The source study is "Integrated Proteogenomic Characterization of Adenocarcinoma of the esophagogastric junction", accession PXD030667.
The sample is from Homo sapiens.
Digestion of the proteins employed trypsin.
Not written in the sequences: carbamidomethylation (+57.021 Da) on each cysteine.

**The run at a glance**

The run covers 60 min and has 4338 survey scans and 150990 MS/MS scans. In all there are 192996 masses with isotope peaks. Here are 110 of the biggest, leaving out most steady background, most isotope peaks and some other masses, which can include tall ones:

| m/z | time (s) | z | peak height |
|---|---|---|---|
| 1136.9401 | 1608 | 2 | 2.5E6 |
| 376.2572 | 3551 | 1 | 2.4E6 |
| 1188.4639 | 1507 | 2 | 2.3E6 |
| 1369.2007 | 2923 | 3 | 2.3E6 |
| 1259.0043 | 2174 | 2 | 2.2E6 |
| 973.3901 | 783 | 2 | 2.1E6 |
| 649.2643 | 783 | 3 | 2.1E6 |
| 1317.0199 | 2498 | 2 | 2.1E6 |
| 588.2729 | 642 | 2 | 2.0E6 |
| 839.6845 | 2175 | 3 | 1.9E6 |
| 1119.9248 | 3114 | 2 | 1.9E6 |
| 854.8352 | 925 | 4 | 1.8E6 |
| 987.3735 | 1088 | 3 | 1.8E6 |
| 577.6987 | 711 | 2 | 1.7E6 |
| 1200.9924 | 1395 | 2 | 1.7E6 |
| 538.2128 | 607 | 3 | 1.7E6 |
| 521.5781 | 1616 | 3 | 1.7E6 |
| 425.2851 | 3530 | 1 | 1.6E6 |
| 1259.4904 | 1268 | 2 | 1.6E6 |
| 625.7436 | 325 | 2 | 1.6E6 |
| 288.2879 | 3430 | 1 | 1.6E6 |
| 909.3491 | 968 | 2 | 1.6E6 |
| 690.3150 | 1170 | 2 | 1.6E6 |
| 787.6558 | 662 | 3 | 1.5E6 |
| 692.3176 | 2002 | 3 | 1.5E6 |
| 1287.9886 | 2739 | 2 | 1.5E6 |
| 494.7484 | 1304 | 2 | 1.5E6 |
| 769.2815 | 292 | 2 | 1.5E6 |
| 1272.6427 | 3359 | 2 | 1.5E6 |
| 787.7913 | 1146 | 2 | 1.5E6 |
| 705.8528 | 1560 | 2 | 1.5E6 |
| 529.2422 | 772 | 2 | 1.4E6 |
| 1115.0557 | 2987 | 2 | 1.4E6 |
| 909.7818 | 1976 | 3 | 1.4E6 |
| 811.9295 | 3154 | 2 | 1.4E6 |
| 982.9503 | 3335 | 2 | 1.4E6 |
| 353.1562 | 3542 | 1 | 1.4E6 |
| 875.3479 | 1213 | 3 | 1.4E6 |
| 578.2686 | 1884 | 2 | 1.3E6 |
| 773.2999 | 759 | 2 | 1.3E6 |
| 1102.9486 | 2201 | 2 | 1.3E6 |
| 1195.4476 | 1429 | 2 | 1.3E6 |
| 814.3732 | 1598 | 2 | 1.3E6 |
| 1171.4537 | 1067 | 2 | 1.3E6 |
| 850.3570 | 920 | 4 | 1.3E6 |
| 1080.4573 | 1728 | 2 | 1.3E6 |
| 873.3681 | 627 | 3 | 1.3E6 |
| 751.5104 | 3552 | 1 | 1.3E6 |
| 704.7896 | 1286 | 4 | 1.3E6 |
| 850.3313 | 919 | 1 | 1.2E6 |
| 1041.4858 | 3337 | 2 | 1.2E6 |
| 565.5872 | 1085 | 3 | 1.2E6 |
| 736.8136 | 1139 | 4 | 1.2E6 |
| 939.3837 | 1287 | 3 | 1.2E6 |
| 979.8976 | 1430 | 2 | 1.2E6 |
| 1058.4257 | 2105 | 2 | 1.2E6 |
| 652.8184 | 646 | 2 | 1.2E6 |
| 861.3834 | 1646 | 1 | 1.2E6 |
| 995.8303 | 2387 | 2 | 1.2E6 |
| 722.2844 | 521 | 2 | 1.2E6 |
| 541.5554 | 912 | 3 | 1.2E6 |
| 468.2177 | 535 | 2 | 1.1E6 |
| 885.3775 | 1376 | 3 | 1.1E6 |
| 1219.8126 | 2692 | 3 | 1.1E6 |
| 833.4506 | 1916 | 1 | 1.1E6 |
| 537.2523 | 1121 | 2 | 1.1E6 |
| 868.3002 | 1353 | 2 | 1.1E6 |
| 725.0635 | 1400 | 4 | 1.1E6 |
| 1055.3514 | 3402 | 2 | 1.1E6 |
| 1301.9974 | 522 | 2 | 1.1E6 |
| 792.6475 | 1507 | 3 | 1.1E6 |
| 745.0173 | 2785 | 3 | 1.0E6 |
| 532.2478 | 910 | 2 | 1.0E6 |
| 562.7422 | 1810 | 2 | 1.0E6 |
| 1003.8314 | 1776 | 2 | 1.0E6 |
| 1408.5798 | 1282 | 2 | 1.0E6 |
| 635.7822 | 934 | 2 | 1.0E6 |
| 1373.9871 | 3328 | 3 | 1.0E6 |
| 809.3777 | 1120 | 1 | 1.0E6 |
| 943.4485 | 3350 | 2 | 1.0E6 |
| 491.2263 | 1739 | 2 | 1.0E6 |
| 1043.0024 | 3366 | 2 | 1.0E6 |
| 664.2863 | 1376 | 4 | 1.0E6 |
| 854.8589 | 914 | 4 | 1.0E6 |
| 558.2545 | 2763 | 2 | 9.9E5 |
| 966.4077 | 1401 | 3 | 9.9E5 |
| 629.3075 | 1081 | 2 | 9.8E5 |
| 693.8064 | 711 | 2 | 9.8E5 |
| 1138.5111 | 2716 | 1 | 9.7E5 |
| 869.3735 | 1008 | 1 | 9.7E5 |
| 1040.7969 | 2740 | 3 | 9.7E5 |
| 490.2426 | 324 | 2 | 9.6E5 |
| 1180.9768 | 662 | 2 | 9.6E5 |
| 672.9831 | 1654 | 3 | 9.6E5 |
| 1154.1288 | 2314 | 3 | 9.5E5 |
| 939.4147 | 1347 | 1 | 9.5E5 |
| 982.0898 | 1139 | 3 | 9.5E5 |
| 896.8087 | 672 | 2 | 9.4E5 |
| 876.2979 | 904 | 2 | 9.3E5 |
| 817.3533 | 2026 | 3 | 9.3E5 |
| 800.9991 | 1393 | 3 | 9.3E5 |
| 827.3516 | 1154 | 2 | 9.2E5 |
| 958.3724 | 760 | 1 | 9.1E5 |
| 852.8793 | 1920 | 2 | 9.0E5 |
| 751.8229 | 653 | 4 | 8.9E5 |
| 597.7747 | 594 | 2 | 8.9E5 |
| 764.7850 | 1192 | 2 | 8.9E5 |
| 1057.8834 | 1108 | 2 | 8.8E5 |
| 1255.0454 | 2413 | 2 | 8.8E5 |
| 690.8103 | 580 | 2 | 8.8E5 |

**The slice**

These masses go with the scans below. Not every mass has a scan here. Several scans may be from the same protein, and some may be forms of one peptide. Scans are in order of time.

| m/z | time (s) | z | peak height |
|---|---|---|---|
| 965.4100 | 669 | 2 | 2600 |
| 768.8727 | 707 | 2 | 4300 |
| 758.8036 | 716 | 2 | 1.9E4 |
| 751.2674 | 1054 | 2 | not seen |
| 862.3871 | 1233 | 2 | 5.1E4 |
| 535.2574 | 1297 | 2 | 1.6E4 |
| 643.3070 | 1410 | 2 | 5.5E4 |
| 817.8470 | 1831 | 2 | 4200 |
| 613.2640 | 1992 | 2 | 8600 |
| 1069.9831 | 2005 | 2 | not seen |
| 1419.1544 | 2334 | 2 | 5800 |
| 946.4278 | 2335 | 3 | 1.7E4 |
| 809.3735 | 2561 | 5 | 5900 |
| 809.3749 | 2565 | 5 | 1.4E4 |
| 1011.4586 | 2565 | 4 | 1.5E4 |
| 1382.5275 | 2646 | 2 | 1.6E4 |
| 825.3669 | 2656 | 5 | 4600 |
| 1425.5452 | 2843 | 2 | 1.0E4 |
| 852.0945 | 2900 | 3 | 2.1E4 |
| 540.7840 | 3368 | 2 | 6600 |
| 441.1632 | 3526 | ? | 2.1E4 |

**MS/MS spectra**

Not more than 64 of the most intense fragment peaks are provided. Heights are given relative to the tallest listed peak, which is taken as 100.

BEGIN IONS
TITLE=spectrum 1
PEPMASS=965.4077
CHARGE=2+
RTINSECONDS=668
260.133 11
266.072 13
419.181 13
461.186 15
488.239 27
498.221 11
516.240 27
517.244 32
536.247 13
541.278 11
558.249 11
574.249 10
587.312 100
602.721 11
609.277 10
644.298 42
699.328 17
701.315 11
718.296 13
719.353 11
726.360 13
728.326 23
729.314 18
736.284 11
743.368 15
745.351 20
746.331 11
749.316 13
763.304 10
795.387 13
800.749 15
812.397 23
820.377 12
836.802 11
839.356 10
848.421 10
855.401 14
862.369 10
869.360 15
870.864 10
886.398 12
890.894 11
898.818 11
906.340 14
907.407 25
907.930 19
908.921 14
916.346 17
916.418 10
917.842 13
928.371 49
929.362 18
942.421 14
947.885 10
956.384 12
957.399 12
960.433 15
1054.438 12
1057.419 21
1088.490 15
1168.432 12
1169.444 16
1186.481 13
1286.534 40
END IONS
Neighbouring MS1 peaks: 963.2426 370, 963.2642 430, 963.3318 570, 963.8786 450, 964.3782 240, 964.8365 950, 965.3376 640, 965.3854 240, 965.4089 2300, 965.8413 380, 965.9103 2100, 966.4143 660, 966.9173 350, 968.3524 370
Leading candidate: SSQNVQTQESSS[Phospho]PQSQK
Estimated confidence: 60%
Also possible: SSQNVQTQESS[Phospho]SPQSQK (5%); another sequence or form (35%)
Source protein: Glutamine and serine-rich protein 1 (QSER1, Q2KHR3), if the peptide is right
Peaks accounted for (best match):
y5	587.312
y8 +SSS[Phospho]	928.371
y9 +E	1057.419
y11 +TQ	1286.534
b5	516.240
b6 +Q	644.298
b7 +T	745.351
y7-H3PO4	743.368
y10-NH3	1168.432
y15-H2O^2+	869.360
b7-NH3	728.326
b8-H2O	855.401
precursor-H3PO4^2+	916.418
y10-NH3 13C	1169.444

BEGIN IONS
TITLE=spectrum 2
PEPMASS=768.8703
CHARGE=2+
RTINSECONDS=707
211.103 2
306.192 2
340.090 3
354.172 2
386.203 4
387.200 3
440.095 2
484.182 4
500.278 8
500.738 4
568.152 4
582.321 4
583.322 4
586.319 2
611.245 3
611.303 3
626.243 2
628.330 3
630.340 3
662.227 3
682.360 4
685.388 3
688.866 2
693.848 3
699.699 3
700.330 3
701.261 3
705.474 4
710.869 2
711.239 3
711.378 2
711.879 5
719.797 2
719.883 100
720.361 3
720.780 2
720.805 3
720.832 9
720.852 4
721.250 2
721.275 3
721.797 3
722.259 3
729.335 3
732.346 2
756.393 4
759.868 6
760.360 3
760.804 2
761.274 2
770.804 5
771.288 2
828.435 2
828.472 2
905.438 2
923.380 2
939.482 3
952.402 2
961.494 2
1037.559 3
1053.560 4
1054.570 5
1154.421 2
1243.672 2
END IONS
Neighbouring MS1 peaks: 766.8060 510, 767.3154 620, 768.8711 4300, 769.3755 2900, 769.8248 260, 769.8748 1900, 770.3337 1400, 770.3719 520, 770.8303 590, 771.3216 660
Leading candidate: SKTS[Phospho]PVTQQPQQK
Estimated confidence: 65%
Also possible: S[Phospho]KTSPVTQQPQQK (15%); SKT[Phospho]SPVTQQPQQK (10%)
Source protein: Exonuclease 3'-5' domain-containing protein 2 (EXD2, Q9NVH0)
Peaks accounted for (best match):
y4	500.278
y5 +Q	628.330
y6 +Q	756.393
y9 +PVT	1053.560
y5-NH3	611.303
b4-H3PO4	386.203
b6-H3PO4	582.321
b9-H3PO4	939.482
precursor-H3PO4^2+	719.883
precursor-H2O^2+	759.868
precursor-NH3^2+	760.360
int(QQP)	354.172

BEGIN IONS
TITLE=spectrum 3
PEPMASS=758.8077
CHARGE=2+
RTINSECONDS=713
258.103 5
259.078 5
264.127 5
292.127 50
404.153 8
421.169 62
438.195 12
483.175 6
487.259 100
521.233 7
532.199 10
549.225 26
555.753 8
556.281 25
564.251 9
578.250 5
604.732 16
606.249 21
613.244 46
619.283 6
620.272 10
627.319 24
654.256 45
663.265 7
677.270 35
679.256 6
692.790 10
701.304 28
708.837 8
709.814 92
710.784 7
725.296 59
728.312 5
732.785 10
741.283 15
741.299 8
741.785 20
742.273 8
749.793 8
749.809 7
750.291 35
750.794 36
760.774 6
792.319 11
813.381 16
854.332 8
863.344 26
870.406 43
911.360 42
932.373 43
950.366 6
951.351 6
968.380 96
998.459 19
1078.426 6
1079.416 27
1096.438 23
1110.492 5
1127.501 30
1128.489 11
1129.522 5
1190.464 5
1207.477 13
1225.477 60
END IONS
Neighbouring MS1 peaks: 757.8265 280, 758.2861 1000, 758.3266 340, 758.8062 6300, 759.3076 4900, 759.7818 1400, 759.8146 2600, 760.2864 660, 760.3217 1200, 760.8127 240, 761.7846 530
Leading candidate: YQEQGGEAS[Phospho]PQSR
Estimated confidence: 99%
Source protein: Isoform 2 of Drebrin-like protein (DBNL, Q9UJU6-2) (or a close relative)
Peaks accounted for:
y4	487.259
y5 +S[Phospho]	654.256
y6 +A	725.296
y7 +E	854.332
y8 +G	911.360
y9 +G	968.380
y10 +Q	1096.438
y11 +E	1225.477
y11^2+	613.244
y12^2+ +Q	677.270
b2 +YQ	292.127
b3 +E	421.169
b4 +Q	549.225
b5 +G	606.249
b6 +G	663.265
b7 +E	792.319
b8 +A	863.344
y5-H3PO4	556.281
y6-H3PO4	627.319
y8-H3PO4	813.381
y9-H3PO4	870.406
y9-H2O	950.366
y9-NH3	951.351
y10-H3PO4	998.459
y10-H2O	1078.426
y10-NH3	1079.416
y11-H3PO4	1127.501
y11-H2O	1207.477
y11-H3PO4^2+	564.251
y11-NH3^2+	604.732
b4-NH3	532.199
b9-H3PO4	932.373
a4	521.233
a5	578.250
precursor-H3PO4^2+	709.814
precursor-H2O^2+	749.793
precursor-NH3^2+	750.291
precursor-NH3^2+ 13C	750.794

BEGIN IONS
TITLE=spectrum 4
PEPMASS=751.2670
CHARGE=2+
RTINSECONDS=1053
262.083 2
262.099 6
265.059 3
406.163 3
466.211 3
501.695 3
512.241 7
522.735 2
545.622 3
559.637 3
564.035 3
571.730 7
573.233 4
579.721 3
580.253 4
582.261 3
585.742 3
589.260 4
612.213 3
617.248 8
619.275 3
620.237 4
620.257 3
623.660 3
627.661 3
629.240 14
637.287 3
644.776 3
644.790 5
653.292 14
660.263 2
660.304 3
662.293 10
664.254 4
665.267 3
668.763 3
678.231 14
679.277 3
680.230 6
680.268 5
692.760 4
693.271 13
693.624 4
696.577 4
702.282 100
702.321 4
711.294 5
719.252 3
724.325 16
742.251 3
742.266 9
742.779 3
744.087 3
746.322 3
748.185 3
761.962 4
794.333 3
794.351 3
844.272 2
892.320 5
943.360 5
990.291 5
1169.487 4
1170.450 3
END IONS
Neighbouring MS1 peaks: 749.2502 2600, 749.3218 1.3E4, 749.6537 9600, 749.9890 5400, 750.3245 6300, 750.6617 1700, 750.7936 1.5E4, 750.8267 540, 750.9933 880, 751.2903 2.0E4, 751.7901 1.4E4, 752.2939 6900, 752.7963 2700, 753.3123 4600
Leading candidate: S[Phospho]TGRES[Phospho]PDHLDQ
Estimated confidence: 65%
Also possible: ST[Phospho]GRES[Phospho]PDHLDQ (25%)
Source protein: Cell surface A33 antigen (GPA33, Q99795)
Peaks accounted for (best match):
y2 +DQ	262.099
y4 +HL	512.241
y6 +PD	724.325
y10^2+	617.248
b8	990.291
b11^2+ +HLD	678.231
y9-H2O^2+	579.721
b6-H3PO4	680.230
b8-H3PO4	892.320
b10-H3PO4^2+	571.730
b10-NH3^2+	612.213
b11-H3PO4^2+	629.240
precursor-H3PO4^2+	702.282
precursor-H2O^2+	742.266
int(S[Phospho]P)	265.059

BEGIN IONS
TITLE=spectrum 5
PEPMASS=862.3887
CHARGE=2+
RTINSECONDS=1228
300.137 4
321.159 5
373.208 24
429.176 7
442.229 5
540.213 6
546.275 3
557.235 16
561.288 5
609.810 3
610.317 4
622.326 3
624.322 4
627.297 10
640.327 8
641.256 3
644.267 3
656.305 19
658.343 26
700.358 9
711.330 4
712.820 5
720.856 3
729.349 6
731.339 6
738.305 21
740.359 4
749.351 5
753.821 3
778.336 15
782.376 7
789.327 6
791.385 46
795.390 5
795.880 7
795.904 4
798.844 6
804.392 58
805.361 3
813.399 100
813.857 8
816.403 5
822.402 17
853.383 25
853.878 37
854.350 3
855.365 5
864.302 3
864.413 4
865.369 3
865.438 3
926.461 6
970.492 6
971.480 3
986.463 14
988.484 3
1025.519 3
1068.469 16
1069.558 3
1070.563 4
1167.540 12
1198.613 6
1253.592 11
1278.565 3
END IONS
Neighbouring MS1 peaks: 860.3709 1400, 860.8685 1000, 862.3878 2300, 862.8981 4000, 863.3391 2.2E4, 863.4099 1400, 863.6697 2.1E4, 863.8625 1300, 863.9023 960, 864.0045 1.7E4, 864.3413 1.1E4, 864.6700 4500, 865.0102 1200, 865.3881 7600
Leading candidate: none found

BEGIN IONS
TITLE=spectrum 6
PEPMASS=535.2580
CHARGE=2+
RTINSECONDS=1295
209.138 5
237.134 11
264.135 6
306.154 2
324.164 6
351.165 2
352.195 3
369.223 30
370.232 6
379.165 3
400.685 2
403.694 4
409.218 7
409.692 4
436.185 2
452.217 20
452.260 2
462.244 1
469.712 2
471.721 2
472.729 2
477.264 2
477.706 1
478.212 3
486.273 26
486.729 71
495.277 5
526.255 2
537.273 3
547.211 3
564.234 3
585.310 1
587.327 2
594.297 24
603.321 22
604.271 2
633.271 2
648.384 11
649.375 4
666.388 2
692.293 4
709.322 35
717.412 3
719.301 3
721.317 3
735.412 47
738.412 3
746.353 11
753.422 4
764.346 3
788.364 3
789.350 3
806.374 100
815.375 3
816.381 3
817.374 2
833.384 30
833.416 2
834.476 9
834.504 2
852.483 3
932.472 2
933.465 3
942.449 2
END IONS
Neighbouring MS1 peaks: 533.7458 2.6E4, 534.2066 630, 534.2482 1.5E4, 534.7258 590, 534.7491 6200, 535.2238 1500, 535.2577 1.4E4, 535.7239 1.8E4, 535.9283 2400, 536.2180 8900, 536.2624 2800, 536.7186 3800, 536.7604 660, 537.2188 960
Leading candidate: HVSPVT[Phospho]PPR
Estimated confidence: 98%
Source protein: Disintegrin and metalloproteinase domain-containing protein 9 (ADAM9, Q13443)
Peaks accounted for:
y3 +PPR	369.223
y6 +PVT[Phospho]	746.353
y7 +S	833.384
b2 +HV	237.134
b3 +S	324.164
y3-NH3	352.195
y4-H3PO4	452.260
y6-H3PO4	648.384
y7-H3PO4	735.412
y7-H2O	815.375
y8-H3PO4	834.476
b3-H2O	306.154
b6-H3PO4	603.321
a2	209.138
precursor-H3PO4^2+	486.273
precursor-H2O^2+	526.255

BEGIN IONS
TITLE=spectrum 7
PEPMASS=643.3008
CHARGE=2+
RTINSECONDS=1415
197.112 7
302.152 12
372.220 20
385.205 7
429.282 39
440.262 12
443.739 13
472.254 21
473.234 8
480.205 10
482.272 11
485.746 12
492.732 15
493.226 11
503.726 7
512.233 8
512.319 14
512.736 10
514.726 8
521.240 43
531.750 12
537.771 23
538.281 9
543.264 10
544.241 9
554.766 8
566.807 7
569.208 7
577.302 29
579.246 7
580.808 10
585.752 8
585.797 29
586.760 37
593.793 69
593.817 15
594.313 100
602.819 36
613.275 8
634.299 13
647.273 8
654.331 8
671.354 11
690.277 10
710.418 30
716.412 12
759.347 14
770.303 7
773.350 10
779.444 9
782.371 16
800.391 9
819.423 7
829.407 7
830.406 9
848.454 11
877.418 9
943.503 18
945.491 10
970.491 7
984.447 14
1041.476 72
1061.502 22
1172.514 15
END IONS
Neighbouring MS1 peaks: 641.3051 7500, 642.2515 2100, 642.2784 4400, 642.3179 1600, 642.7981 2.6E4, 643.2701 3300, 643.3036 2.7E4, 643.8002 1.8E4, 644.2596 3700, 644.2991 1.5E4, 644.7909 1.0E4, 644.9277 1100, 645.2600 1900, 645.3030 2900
Leading candidate: IMGPNYT[Phospho]PGKK
Estimated confidence: 99%
Source protein: Elongation factor 2 (EEF2, P13639)
Peaks accounted for:
y4	429.282
y6 +YT[Phospho]	773.350
y8 +PN	984.447
y8^2+	492.732
y9 +G	1041.476
y9^2+	521.240
y10 +M	1172.514
y10^2+	586.760
b3 +IMG	302.152
y5-H3PO4	512.319
y8-H3PO4^2+	443.739
y9-H3PO4	943.503
y9-H3PO4^2+	472.254
y9-H2O^2+	512.233
y10-H3PO4^2+	537.771
b7-H3PO4	759.347
precursor-H3PO4^2+	594.313
precursor-H2O^2+	634.299
y9-H2O^2+ 13C	512.736

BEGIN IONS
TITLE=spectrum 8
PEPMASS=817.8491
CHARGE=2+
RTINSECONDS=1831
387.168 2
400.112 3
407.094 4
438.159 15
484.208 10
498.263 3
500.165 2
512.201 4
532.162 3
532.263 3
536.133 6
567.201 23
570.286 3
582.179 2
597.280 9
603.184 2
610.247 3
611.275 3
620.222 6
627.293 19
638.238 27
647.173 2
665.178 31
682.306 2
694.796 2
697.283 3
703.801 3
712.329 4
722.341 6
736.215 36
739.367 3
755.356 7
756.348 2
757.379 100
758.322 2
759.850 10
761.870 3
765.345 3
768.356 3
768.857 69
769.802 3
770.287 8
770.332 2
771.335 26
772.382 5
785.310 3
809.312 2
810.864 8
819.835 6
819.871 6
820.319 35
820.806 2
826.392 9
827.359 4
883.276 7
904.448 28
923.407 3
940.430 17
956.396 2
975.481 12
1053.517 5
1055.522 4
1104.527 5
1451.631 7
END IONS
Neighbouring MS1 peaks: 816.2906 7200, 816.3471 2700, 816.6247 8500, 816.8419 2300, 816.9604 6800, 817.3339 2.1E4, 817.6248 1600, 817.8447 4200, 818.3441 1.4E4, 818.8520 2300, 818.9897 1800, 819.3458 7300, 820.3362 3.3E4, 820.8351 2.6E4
Leading candidate: LS[Phospho]DGEINAQESTYK
Estimated confidence: 99%
Source protein: Glutamine and serine-rich protein 1 (QSER1, Q2KHR3)
Peaks accounted for:
y4	498.263
y5 +E	627.293
y6 +Q	755.356
y7 +A	826.392
y8 +N	940.430
y9 +I	1053.517
b5	582.179
b7 +IN	809.312
y8-NH3	923.407
y13-H3PO4^2+	712.329
b5-H3PO4	484.208
b6-H3PO4	597.280
precursor-H3PO4^2+	768.857

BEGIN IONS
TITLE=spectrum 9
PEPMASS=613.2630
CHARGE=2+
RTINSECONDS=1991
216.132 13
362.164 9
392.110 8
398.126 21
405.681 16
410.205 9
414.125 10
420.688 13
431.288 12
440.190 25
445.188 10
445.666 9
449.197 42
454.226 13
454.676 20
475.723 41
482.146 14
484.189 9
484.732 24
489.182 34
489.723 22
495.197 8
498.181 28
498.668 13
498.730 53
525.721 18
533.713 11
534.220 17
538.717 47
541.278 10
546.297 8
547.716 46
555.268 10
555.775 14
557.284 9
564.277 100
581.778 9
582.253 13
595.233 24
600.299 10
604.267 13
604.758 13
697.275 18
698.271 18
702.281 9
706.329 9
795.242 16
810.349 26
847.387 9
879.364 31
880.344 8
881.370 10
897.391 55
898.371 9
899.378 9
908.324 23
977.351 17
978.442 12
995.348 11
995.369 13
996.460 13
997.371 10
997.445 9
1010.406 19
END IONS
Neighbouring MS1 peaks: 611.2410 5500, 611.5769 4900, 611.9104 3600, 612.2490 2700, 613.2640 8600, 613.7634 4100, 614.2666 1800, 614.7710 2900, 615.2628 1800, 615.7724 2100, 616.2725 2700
Leading candidate: SKS[Phospho]CHDLSVL
Estimated confidence: 98%
Source protein: GTP-binding protein RAD (RRAD, P55042) (or a close relative)
Peaks accounted for:
y4	431.288
y8	1010.406
b2 +SK	216.132
b6	795.242
b6^2+	398.126
b7 +L	908.324
b7^2+	454.676
b8 +S	995.369
b8^2+	498.181
b9^2+ +V	547.716
b4-H3PO4	445.188
b5-H3PO4	582.253
b6-H3PO4	697.275
b7-H3PO4	810.349
b7-H3PO4^2+	405.681
b7-H2O^2+	445.666
b8-H3PO4	897.391
b8-H2O	977.351
b8-H3PO4^2+	449.197
b8-H2O^2+	489.182
b9-H3PO4	996.460
b9-H3PO4^2+	498.730
b9-H2O^2+	538.717
precursor-H3PO4^2+	564.277
precursor-H2O^2+	604.267
precursor-NH3^2+	604.758

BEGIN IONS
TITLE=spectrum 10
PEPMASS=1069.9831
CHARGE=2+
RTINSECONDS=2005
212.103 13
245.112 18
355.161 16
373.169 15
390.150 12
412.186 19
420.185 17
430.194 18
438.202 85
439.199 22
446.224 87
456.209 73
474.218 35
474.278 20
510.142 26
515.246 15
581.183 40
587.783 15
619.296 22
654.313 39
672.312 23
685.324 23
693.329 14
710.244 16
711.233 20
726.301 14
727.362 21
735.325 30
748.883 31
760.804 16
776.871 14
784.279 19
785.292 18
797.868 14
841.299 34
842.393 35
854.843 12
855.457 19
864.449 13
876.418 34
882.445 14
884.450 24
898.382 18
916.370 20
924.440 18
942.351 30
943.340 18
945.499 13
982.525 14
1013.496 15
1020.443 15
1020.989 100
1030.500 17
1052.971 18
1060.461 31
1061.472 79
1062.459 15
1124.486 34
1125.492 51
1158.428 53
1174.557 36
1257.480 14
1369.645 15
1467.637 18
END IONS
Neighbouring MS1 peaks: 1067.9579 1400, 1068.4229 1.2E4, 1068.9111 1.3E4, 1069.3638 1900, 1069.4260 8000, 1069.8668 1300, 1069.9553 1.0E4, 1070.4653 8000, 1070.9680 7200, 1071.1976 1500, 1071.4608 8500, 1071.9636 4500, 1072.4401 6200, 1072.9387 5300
Leading candidate: PSSTTPTPLVSETGGNS[Phospho]PSDK
Estimated confidence: 98%
Source protein: Glutamine and serine-rich protein 1 (QSER1, Q2KHR3)
Peaks accounted for:
y4	446.224
y7 +GNS[Phospho]	784.279
y8 +G	841.299
y9 +T	942.351
y11 +SE	1158.428
y12 +V	1257.480
y14 +PL	1467.637
b4	373.169
b5 +T	474.218
b7 +PT	672.312
b9 +PL	882.445
y2-NH3	245.112
y5-H3PO4	515.246
y6-NH3	710.244
y11-H3PO4	1060.461
y14-H3PO4	1369.645
y14-H3PO4^2+	685.324
b4-H2O	355.161
b5-H2O	456.209
b7-H2O	654.313
b9-H2O	864.449
precursor-H3PO4^2+	1020.989
precursor-NH3^2+	1061.472

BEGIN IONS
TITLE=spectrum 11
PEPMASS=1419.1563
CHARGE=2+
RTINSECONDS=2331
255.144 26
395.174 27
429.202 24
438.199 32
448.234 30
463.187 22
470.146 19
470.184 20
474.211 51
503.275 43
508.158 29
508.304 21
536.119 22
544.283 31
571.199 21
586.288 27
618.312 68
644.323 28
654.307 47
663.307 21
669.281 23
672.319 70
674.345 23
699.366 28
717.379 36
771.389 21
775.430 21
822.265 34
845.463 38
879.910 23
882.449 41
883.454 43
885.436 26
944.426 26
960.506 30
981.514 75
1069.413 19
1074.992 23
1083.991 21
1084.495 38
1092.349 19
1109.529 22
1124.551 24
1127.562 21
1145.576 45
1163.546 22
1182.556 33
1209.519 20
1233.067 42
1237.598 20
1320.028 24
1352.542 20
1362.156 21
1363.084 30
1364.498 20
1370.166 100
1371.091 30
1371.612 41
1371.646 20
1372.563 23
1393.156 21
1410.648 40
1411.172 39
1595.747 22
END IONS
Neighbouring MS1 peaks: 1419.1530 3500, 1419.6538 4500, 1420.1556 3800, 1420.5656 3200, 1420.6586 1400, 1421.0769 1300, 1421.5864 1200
Leading candidate: PSSTTPTPLVSETGGNSPS[Phospho]DKVDNELK
Estimated confidence: 45%
Also possible: PSSTTPTPLVSETGGNS[Phospho]PSDKVDNELK (25%); PSSTTPTPLVS[Phospho]ETGGNSPSDKVDNELK (15%); another sequence or form (15%)
Source protein: Glutamine and serine-rich protein 1 (QSER1, Q2KHR3)
Peaks accounted for (best match):
y4	503.275
y5 +D	618.312
y6 +V	717.379
y7 +K	845.463
y8 +D	960.506
y22^2+	1182.556
y23^2+ +T	1233.067
b5	474.211
b7 +PT	672.319
b9 +PL	882.449
b10 +V	981.514
y6-H2O	699.366
y17-H3PO4^2+	879.910
y20-NH3^2+	1074.992
b7-H2O	654.307
b17-H2O	1595.747
a7	644.323
precursor-H3PO4^2+	1370.166
precursor-NH3^2+	1410.648
b9 13C	883.454

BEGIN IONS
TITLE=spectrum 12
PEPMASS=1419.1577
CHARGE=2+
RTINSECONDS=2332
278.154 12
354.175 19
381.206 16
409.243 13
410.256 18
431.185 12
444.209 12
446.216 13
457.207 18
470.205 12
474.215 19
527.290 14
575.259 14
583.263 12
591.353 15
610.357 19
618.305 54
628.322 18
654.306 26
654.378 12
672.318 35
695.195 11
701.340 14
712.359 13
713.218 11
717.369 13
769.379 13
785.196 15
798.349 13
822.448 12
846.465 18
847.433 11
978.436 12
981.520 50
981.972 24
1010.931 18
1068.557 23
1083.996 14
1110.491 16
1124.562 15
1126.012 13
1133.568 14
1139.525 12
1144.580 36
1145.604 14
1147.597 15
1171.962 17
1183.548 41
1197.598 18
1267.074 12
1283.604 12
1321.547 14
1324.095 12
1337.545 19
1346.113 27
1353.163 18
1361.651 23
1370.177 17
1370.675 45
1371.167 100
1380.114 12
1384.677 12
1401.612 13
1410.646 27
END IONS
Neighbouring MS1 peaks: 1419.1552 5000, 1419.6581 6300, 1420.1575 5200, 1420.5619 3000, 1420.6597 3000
Compared with scan 10, this peptide measures about 698.35 Da heavier. The peaks in common include that scan's b5 and b7. Shifted by that mass: that scan's y4 to 1144.580 (y10 here).
Leading candidate: PSSTTPTPLVSETGGNS[Phospho]PSDKVDNELK
Estimated confidence: 95%
Source protein: Glutamine and serine-rich protein 1 (QSER1, Q2KHR3)
Peaks accounted for:
y5	618.305
y6 +V	717.369
y10	1144.580
y18^2+	978.436
y24^2+	1283.604
b5	474.215
b7 +PT	672.318
b8 +P	769.379
b10 +LV	981.520
b11 +S	1068.557
b12 +E	1197.598
b22^2+	1110.491
b26^2+	1346.113
y13-H3PO4	1384.677
y22-H3PO4^2+	1133.568
y26-H2O^2+	1361.651
b7-H2O	654.306
precursor-H3PO4^2+	1370.177
precursor-NH3^2+	1410.646
int(PTPL)	409.243
precursor-H3PO4^2+ 13C	1370.675
precursor-H3PO4^2+ 13C2	1371.167

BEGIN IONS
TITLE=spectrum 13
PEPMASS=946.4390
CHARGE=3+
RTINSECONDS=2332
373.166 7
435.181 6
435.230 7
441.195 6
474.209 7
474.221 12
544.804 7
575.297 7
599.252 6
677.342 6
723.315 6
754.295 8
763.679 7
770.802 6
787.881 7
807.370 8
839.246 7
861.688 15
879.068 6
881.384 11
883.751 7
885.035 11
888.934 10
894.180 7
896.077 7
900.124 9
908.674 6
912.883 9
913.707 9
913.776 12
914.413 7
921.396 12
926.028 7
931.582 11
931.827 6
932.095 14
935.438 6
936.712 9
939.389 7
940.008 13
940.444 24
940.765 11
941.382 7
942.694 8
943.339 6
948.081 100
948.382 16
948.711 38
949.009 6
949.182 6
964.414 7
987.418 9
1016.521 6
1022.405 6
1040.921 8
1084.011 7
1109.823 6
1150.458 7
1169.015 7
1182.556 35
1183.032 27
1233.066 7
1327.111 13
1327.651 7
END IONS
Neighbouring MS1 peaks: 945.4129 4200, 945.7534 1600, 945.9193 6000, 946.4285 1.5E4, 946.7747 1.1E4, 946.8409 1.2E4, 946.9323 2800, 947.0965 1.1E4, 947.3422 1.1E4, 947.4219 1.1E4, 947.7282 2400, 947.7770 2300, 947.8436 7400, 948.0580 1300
Leading candidate: PSSTTPTPLVSETGGNS[Phospho]PSDKVDNELK
Estimated confidence: 25%
Also possible: PSSTTPTPLVSETGGNSPS[Phospho]DKVDNELK (15%); another sequence or form (60%)
Source protein: Glutamine and serine-rich protein 1 (QSER1, Q2KHR3), if the peptide is right
Peaks accounted for (best match):
y22^2+	1182.556
y23^2+ +T	1233.066
y25^2+ +ST	1327.111
b4	373.166
b5 +T	474.221
y12-H3PO4	1327.651
precursor-H3PO4^3+	913.776
precursor-H2O^3+	940.444
precursor-NH3^3+	940.765

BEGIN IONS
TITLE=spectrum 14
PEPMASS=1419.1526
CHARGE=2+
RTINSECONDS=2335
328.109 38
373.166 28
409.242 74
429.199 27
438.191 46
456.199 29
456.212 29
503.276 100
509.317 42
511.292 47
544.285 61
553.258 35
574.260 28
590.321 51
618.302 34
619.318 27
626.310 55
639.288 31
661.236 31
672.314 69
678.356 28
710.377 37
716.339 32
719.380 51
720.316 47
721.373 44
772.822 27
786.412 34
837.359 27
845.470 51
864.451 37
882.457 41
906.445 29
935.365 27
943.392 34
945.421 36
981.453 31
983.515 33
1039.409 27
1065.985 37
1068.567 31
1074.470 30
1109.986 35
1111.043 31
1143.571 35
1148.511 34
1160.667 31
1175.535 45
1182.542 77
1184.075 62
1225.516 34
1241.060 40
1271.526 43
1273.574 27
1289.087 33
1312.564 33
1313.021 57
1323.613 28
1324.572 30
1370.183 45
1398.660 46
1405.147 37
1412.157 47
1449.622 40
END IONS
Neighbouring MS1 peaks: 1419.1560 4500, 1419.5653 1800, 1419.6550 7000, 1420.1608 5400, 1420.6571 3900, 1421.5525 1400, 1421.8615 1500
Compared with scan 10, the neutral mass is about 698.34 Da heavier. The peaks in common include that scan's b4, b7 and b9.
Leading candidate: PSSTTPTPLVS[Phospho]ETGGNSPSDKVDNELK
Estimated confidence: 55%
Also possible: PSSTTPTPLVSETGGNS[Phospho]PSDKVDNELK (15%); PSSTTPTPLVSETGGNSPS[Phospho]DKVDNELK (10%); another sequence or form (20%)
Source protein: Glutamine and serine-rich protein 1 (QSER1, Q2KHR3)
Peaks accounted for (best match):
y4	503.276
y5 +D	618.302
y7 +KV	845.470
y22^2+	1182.542
b4	373.166
b7 +TPT	672.314
b9 +PL	882.457
b11 +VS[Phospho]	1148.511
y20-H2O^2+	1074.470
y23-H3PO4^2+	1184.075
b5-H2O	456.212
b6-H2O	553.258
b9-H2O	864.451
int(PTPL)	409.242

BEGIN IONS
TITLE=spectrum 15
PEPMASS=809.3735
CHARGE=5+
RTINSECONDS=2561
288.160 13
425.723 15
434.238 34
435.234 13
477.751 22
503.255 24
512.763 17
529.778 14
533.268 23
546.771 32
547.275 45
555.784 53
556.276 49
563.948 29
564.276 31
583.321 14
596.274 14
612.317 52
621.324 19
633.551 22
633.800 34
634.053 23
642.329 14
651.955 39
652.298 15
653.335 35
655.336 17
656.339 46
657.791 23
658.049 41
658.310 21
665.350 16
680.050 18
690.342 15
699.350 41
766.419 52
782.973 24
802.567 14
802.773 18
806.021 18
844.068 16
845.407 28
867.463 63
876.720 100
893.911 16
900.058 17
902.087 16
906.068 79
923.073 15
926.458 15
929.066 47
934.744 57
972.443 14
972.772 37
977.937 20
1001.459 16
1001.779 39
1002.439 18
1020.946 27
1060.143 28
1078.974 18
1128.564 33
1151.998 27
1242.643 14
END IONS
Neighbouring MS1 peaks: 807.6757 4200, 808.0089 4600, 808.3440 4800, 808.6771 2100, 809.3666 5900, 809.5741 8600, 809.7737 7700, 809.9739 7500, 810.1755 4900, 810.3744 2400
Leading candidate: RPPSQSLTSSSLSSPDIFDSPS[Phospho]PEEDKEEHISLAHR
Estimated confidence: 40%
Also possible: RPPSQSLTSSSLSSPDIFDS[Phospho]PSPEEDKEEHISLAHR (30%); RPPSQSLTSSSLSS[Phospho]PDIFDSPSPEEDKEEHISLAHR (10%); another sequence or form (20%)
Source protein: SH3 domain-containing kinase-binding protein 1 (SH3KBP1, Q96B97)
Peaks accounted for (best match):
y5	583.321
y14^2+	845.407
y14^3+	563.948
y16^3+ +PS[Phospho]	651.955
y17^2+ +S	1020.946
y19^2+ +FD	1151.998
y20^3+ +I	806.021
y22^3+ +PD	876.720
y24^3+ +SS	934.744
y25^3+ +L	972.443
y26^3+ +S	1001.459
b6	653.335
b7 +L	766.419
b8 +T	867.463
b8^2+	434.238
b9^2+ +S	477.751
b11 +SS	1128.564
b12^2+ +L	621.324
b8-NH3^2+	425.723
b10-NH3^2+	512.763
b11-H2O^2+	555.784
b11-NH3^2+	556.276
b12-H2O^2+	612.317
b13-NH3^2+	656.339
b14-H2O^2+	699.350
y25^3+ 13C	972.772

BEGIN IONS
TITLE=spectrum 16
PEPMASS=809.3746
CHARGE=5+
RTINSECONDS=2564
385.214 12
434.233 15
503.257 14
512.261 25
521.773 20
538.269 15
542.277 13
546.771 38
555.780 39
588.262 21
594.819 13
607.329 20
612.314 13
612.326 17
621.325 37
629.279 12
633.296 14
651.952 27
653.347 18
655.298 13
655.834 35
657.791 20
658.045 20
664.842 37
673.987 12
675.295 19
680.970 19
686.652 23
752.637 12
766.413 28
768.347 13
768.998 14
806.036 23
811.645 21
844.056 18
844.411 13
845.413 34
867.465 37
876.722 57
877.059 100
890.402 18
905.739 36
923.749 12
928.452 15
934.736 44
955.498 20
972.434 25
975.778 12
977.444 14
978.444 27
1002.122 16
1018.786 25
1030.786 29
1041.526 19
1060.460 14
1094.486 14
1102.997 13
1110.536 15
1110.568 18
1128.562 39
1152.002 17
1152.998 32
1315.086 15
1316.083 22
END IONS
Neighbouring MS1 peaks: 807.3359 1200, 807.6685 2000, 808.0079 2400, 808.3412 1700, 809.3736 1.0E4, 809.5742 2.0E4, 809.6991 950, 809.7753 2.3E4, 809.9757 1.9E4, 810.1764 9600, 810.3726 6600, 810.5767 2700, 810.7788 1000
Leading candidate: RPPSQSLTSSSLSSPDIFDSPS[Phospho]PEEDKEEHISLAHR
Estimated confidence: 55%
Also possible: RPPSQSLTSSSLSSPDIFDSPSPEEDKEEHIS[Phospho]LAHR (20%); RPPSQSLTSSSLSSPDIFDS[Phospho]PSPEEDKEEHISLAHR (10%); another sequence or form (15%)
Source protein: SH3 domain-containing kinase-binding protein 1 (SH3KBP1, Q96B97)
Peaks accounted for (best match):
y14^2+	845.413
y16^2+ +PS[Phospho]	977.444
y16^3+	651.952
y17^3+ +S	680.970
y19^2+ +FD	1152.002
y19^3+	768.347
y20^3+ +I	806.036
y22^3+ +PD	876.722
y23^3+ +S	905.739
y24^3+ +S	934.736
y25^3+ +L	972.434
b6	653.347
b7 +L	766.413
b8 +T	867.465
b8^2+	434.233
b10 +SS	1041.526
b11 +S	1128.562
b12^2+ +L	621.325
b13^2+ +S	664.842
y16-H3PO4^2+	928.452
y19-H3PO4^2+	1102.997
b10-H2O^2+	512.261
b11-H2O	1110.568
b11-H2O^2+	555.780
b12-H2O^2+	612.326
b13-H2O^2+	655.834
int(PDIFD)	588.262
int(PDIFDS)	675.295
y22^3+ 13C	877.059

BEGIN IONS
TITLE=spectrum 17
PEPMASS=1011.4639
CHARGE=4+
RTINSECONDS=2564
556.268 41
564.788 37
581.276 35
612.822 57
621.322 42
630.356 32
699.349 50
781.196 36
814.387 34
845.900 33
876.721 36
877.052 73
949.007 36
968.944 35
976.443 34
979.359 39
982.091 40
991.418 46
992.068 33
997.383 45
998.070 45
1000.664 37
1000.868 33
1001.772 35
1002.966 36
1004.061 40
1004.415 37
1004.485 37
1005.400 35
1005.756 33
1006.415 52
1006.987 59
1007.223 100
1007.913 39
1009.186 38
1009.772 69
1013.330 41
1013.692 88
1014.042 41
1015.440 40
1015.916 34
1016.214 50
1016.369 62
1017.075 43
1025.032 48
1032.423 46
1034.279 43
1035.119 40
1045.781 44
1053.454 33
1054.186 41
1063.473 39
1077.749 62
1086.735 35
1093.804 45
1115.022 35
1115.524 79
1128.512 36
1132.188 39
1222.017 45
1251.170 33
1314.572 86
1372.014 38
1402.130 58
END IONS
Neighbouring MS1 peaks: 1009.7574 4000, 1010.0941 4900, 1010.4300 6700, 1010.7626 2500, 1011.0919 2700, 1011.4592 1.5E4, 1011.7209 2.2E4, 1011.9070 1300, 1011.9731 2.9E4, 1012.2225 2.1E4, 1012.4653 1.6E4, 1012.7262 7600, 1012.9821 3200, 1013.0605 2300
Leading candidate: AAPQTESGSS[Phospho]NASCRNVLKGSSQGSCLIGSSISTQGNHK
Estimated confidence: 45%
Also possible: another sequence or form (55%)
Peaks accounted for:
y11	1115.524
y20^2+	1002.966
y16-H2O^2+	814.387
b10-NH3	979.359
precursor-NH3^4+	1007.223

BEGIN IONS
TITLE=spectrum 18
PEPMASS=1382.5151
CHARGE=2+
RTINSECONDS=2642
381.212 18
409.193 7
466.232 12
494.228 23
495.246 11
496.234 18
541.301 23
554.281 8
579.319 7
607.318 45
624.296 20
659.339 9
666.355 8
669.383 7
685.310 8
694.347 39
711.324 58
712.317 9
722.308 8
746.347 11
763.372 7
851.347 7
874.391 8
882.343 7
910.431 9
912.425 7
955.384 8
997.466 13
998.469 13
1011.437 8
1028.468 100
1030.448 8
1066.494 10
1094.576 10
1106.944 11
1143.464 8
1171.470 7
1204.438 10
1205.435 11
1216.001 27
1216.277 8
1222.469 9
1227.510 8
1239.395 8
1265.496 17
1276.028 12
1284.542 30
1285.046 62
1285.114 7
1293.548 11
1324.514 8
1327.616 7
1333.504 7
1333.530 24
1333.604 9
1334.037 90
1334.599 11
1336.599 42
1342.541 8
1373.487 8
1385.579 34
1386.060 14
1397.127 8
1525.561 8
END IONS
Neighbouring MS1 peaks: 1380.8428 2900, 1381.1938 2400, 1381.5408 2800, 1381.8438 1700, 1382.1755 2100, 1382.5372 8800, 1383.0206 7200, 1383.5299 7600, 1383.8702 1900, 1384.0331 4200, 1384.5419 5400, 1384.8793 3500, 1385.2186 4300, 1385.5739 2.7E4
Leading candidate: NLEHLSS[Phospho]FSS[Phospho]DEDDPGYSQDAYK
Estimated confidence: 65%
Also possible: NLEHLSSFS[Phospho]S[Phospho]DEDDPGYSQDAYK (25%); NLEHLS[Phospho]SFSS[Phospho]DEDDPGYSQDAYK (5%)
Source protein: Glutamine and serine-rich protein 1 (QSER1, Q2KHR3)
Peaks accounted for (best match):
y3 +AYK	381.212
y4 +D	496.234
y5 +Q	624.296
y6 +S	711.324
y7 +Y	874.391
y9 +PG	1028.468
y20^2+	1204.438
b4	494.228
b5 +L	607.318
b6 +S	694.347
y9-NH3	1011.437
b7-H3PO4	763.372
b8-H3PO4	910.431
b9-H3PO4	997.466
a5	579.319
a6	666.355
precursor-H3PO4^2+	1333.530
b9-H3PO4 13C	998.469

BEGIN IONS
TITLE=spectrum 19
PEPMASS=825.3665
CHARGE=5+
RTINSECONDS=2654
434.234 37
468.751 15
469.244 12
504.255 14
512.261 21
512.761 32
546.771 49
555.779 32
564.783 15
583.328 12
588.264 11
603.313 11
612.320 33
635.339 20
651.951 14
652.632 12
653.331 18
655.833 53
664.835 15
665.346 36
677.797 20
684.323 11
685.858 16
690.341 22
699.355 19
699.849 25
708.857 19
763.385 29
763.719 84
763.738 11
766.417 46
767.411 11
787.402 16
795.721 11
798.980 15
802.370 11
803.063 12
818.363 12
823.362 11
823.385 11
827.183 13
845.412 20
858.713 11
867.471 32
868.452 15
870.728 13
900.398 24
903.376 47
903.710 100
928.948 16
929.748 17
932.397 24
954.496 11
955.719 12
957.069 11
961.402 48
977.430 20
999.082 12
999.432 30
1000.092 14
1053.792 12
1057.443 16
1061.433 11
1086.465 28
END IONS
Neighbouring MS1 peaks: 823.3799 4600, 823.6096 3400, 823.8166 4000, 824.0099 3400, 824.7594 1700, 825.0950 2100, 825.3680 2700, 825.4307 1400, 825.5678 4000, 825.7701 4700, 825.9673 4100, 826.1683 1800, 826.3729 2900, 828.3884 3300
Leading candidate: RPPSQSLTSS[Phospho]SLSSPDIFDSPS[Phospho]PEEDKEEHISLAHR
Estimated confidence: 25%
Also possible: RPPSQSLTSSS[Phospho]LSSPDIFDSPS[Phospho]PEEDKEEHISLAHR (10%); RPPSQSLTSS[Phospho]SLSSPDIFDS[Phospho]PSPEEDKEEHISLAHR (10%); RPPSQSLTSSSLSS[Phospho]PDIFDSPS[Phospho]PEEDKEEHISLAHR (10%); another sequence or form (45%)
Source protein: SH3 domain-containing kinase-binding protein 1 (SH3KBP1, Q96B97), if the peptide is right
Peaks accounted for (best match):
y5	583.328
y14^2+	845.412
y16^2+ +PS[Phospho]	977.430
y16^3+	651.951
b6	653.331
b7 +L	766.417
b8 +T	867.471
b8^2+	434.234
b9 +S	954.496
b9-H2O^2+	468.751
b9-NH3^2+	469.244
b10-H3PO4^2+	512.261
b11-H3PO4^2+	555.779
b12-H3PO4^2+	612.320
b13-H3PO4^2+	655.833
b14-H3PO4^2+	699.355
int(PDIFD)	588.264

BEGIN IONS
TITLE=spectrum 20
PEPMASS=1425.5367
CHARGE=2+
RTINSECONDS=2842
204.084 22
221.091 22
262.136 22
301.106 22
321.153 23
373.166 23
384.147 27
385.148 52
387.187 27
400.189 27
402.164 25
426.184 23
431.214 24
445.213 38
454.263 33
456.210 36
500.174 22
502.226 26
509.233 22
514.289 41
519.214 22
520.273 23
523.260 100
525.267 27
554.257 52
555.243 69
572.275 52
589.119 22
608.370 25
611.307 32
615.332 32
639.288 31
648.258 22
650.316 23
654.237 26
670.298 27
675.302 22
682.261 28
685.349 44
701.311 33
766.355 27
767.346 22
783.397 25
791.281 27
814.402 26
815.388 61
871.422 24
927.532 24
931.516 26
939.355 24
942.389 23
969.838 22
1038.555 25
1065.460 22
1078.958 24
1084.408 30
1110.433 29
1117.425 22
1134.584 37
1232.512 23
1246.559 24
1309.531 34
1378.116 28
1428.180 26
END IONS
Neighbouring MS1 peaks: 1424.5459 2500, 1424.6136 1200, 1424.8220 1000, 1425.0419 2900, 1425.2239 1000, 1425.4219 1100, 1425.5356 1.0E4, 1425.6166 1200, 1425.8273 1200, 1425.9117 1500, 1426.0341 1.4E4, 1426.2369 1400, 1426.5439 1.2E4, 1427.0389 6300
Leading candidate: GQDTVAIEGFT[Phospho]DEEDTES[Phospho]GGEGQYR
Estimated confidence: 60%
Also possible: GQDTVAIEGFT[Phospho]DEEDT[Phospho]ESGGEGQYR (25%); another sequence or form (15%)
Source protein: Glutamine and serine-rich protein 1 (QSER1, Q2KHR3)
Peaks accounted for (best match):
y4	523.260
y7 +GGE	766.355
b4	402.164
b6 +VA	572.275
b7 +I	685.349
b8 +E	814.402
b9 +G	871.422
y2-NH3	321.153
y10-H3PO4	1065.460
y12-H3PO4	1309.531
b6-H2O	554.257
b6-NH3	555.243
int(DTVA)	387.187

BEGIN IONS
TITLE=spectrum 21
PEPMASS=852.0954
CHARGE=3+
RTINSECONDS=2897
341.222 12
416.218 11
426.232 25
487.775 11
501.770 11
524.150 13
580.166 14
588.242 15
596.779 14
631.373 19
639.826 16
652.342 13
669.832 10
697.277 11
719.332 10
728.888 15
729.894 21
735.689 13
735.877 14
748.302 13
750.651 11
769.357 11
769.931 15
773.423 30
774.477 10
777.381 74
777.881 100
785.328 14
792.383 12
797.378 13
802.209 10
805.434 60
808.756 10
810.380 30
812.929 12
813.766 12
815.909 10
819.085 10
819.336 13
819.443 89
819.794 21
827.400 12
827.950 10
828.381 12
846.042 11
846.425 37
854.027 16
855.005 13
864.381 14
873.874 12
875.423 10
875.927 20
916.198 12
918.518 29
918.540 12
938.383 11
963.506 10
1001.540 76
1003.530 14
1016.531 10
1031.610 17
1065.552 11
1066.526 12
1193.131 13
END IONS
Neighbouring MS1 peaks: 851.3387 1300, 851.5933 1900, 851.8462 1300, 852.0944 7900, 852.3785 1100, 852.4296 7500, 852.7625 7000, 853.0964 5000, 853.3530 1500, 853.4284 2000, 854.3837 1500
Leading candidate: APEKPLHEVPSGNS[Phospho]LLSSETILR
Estimated confidence: 55%
Also possible: APEKPLHEVPS[Phospho]GNSLLSSETILR (30%)
Source protein: SH3 domain-containing kinase-binding protein 1 (SH3KBP1, Q96B97)
Peaks accounted for (best match):
y5	631.373
y7 +SS	805.434
y8 +L	918.518
y9 +L	1031.610
y14^2+	777.381
b4	426.232
b7 +PLH	773.423
b9 +EV	1001.540
b16^2+	875.423
y22-H3PO4^2+	1193.131
b13-H2O^2+	669.832
b15-NH3^2+	810.380
precursor-H3PO4^3+	819.443
precursor-NH3^3+	846.425
y14^2+ 13C	777.881
b16^2+ 13C	875.927

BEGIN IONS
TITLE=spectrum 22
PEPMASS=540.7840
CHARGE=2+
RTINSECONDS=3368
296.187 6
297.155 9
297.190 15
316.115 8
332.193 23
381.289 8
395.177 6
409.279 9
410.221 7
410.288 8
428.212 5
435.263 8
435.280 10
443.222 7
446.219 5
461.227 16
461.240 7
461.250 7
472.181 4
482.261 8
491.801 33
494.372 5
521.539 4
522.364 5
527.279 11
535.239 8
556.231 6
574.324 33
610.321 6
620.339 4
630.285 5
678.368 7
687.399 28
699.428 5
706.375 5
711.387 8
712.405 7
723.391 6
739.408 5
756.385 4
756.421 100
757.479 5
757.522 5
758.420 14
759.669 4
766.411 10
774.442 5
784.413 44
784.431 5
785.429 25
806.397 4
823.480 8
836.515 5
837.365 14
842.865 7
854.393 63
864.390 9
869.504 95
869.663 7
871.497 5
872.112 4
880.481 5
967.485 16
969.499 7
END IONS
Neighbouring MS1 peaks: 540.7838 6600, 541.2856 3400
Leading candidate: ILS[Phospho]LLEGQK
Estimated confidence: 99%
Source protein: Aldehyde dehydrogenase family 3 member A2 (ALDH3A2, P51648)
Peaks accounted for:
y3 +GQK	332.193
y4 +E	461.240
y5 +L	574.324
y6 +L	687.399
y7 +S[Phospho]	854.393
y8 +L	967.485
b5	620.339
b7 +EG	806.397
y4-H2O	443.222
y7-H3PO4	756.421
y7-NH3	837.365
y8-H3PO4	869.504
y8-H3PO4^2+	435.263
b4-H3PO4	409.279
b5-H3PO4	522.364
precursor-H3PO4^2+	491.801
int(LEGQ)	428.212

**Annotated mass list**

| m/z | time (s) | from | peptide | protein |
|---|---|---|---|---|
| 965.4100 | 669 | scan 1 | SSQNVQTQESSS[Phospho]PQSQK (uncertain) | QSER1, if the peptide is right |
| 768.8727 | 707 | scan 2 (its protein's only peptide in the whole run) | SKTS[Phospho]PVTQQPQQK (site uncertain) | EXD2 (rests on one peptide) |
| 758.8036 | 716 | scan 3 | YQEQGGEAS[Phospho]PQSR | DBNL (or a close relative) |
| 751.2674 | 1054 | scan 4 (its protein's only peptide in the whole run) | S[Phospho]TGRES[Phospho]PDHLDQ (site uncertain) | GPA33 (rests on one peptide) |
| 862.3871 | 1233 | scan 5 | unknown | - |
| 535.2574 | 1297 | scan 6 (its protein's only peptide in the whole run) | HVSPVT[Phospho]PPR | ADAM9 (rests on one peptide) |
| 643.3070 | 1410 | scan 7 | IMGPNYT[Phospho]PGKK | EEF2 |
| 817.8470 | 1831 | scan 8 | LS[Phospho]DGEINAQESTYK | QSER1 |
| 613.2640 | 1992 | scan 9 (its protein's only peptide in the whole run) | SKS[Phospho]CHDLSVL | RRAD (or a close relative) (rests on one peptide) |
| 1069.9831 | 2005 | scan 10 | PSSTTPTPLVSETGGNS[Phospho]PSDK | QSER1 |
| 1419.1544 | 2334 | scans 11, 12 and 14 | PSSTTPTPLVSETGGNS[Phospho]PSDKVDNELK | QSER1 |
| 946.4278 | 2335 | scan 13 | PSSTTPTPLVSETGGNS[Phospho]PSDKVDNELK (only a guess) | QSER1, if the peptide is right |
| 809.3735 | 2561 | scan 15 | RPPSQSLTSSSLSSPDIFDSPS[Phospho]PEEDKEEHISLAHR (site uncertain) | SH3KBP1 |
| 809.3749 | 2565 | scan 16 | RPPSQSLTSSSLSSPDIFDSPS[Phospho]PEEDKEEHISLAHR (site uncertain) | SH3KBP1 |
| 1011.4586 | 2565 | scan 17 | AAPQTESGSS[Phospho]NASCRNVLKGSSQGSCLIGSSISTQGNHK (only a guess) | - |
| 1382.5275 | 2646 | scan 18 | NLEHLSS[Phospho]FSS[Phospho]DEDDPGYSQDAYK (site uncertain) | QSER1 |
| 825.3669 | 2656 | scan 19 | RPPSQSLTSS[Phospho]SLSSPDIFDSPS[Phospho]PEEDKEEHISLAHR (only a guess) | SH3KBP1, if the peptide is right |
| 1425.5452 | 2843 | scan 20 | GQDTVAIEGFT[Phospho]DEEDTES[Phospho]GGEGQYR (site uncertain) | QSER1 |
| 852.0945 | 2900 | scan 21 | APEKPLHEVPSGNS[Phospho]LLSSETILR (site uncertain) | SH3KBP1 |
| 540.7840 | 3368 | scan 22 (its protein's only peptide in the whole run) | ILS[Phospho]LLEGQK | ALDH3A2 (rests on one peptide) |
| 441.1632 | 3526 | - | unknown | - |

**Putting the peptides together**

- Scans 8, 10, 11, 12, 14, 18 and 20: 5 peptides of Glutamine and serine-rich protein 1 (QSER1, Q2KHR3). These scans cover residues 585-598, 1195-1244 and 1331-1355 of its 1735 residues. Scans 1 and 13 may belong here too.
- Scans 15, 16 and 21: 2 peptides of SH3 domain-containing kinase-binding protein 1 (SH3KBP1, Q96B97). These scans cover residues 69-91 and 490-525 of its 665 residues. Scan 19 may belong here too.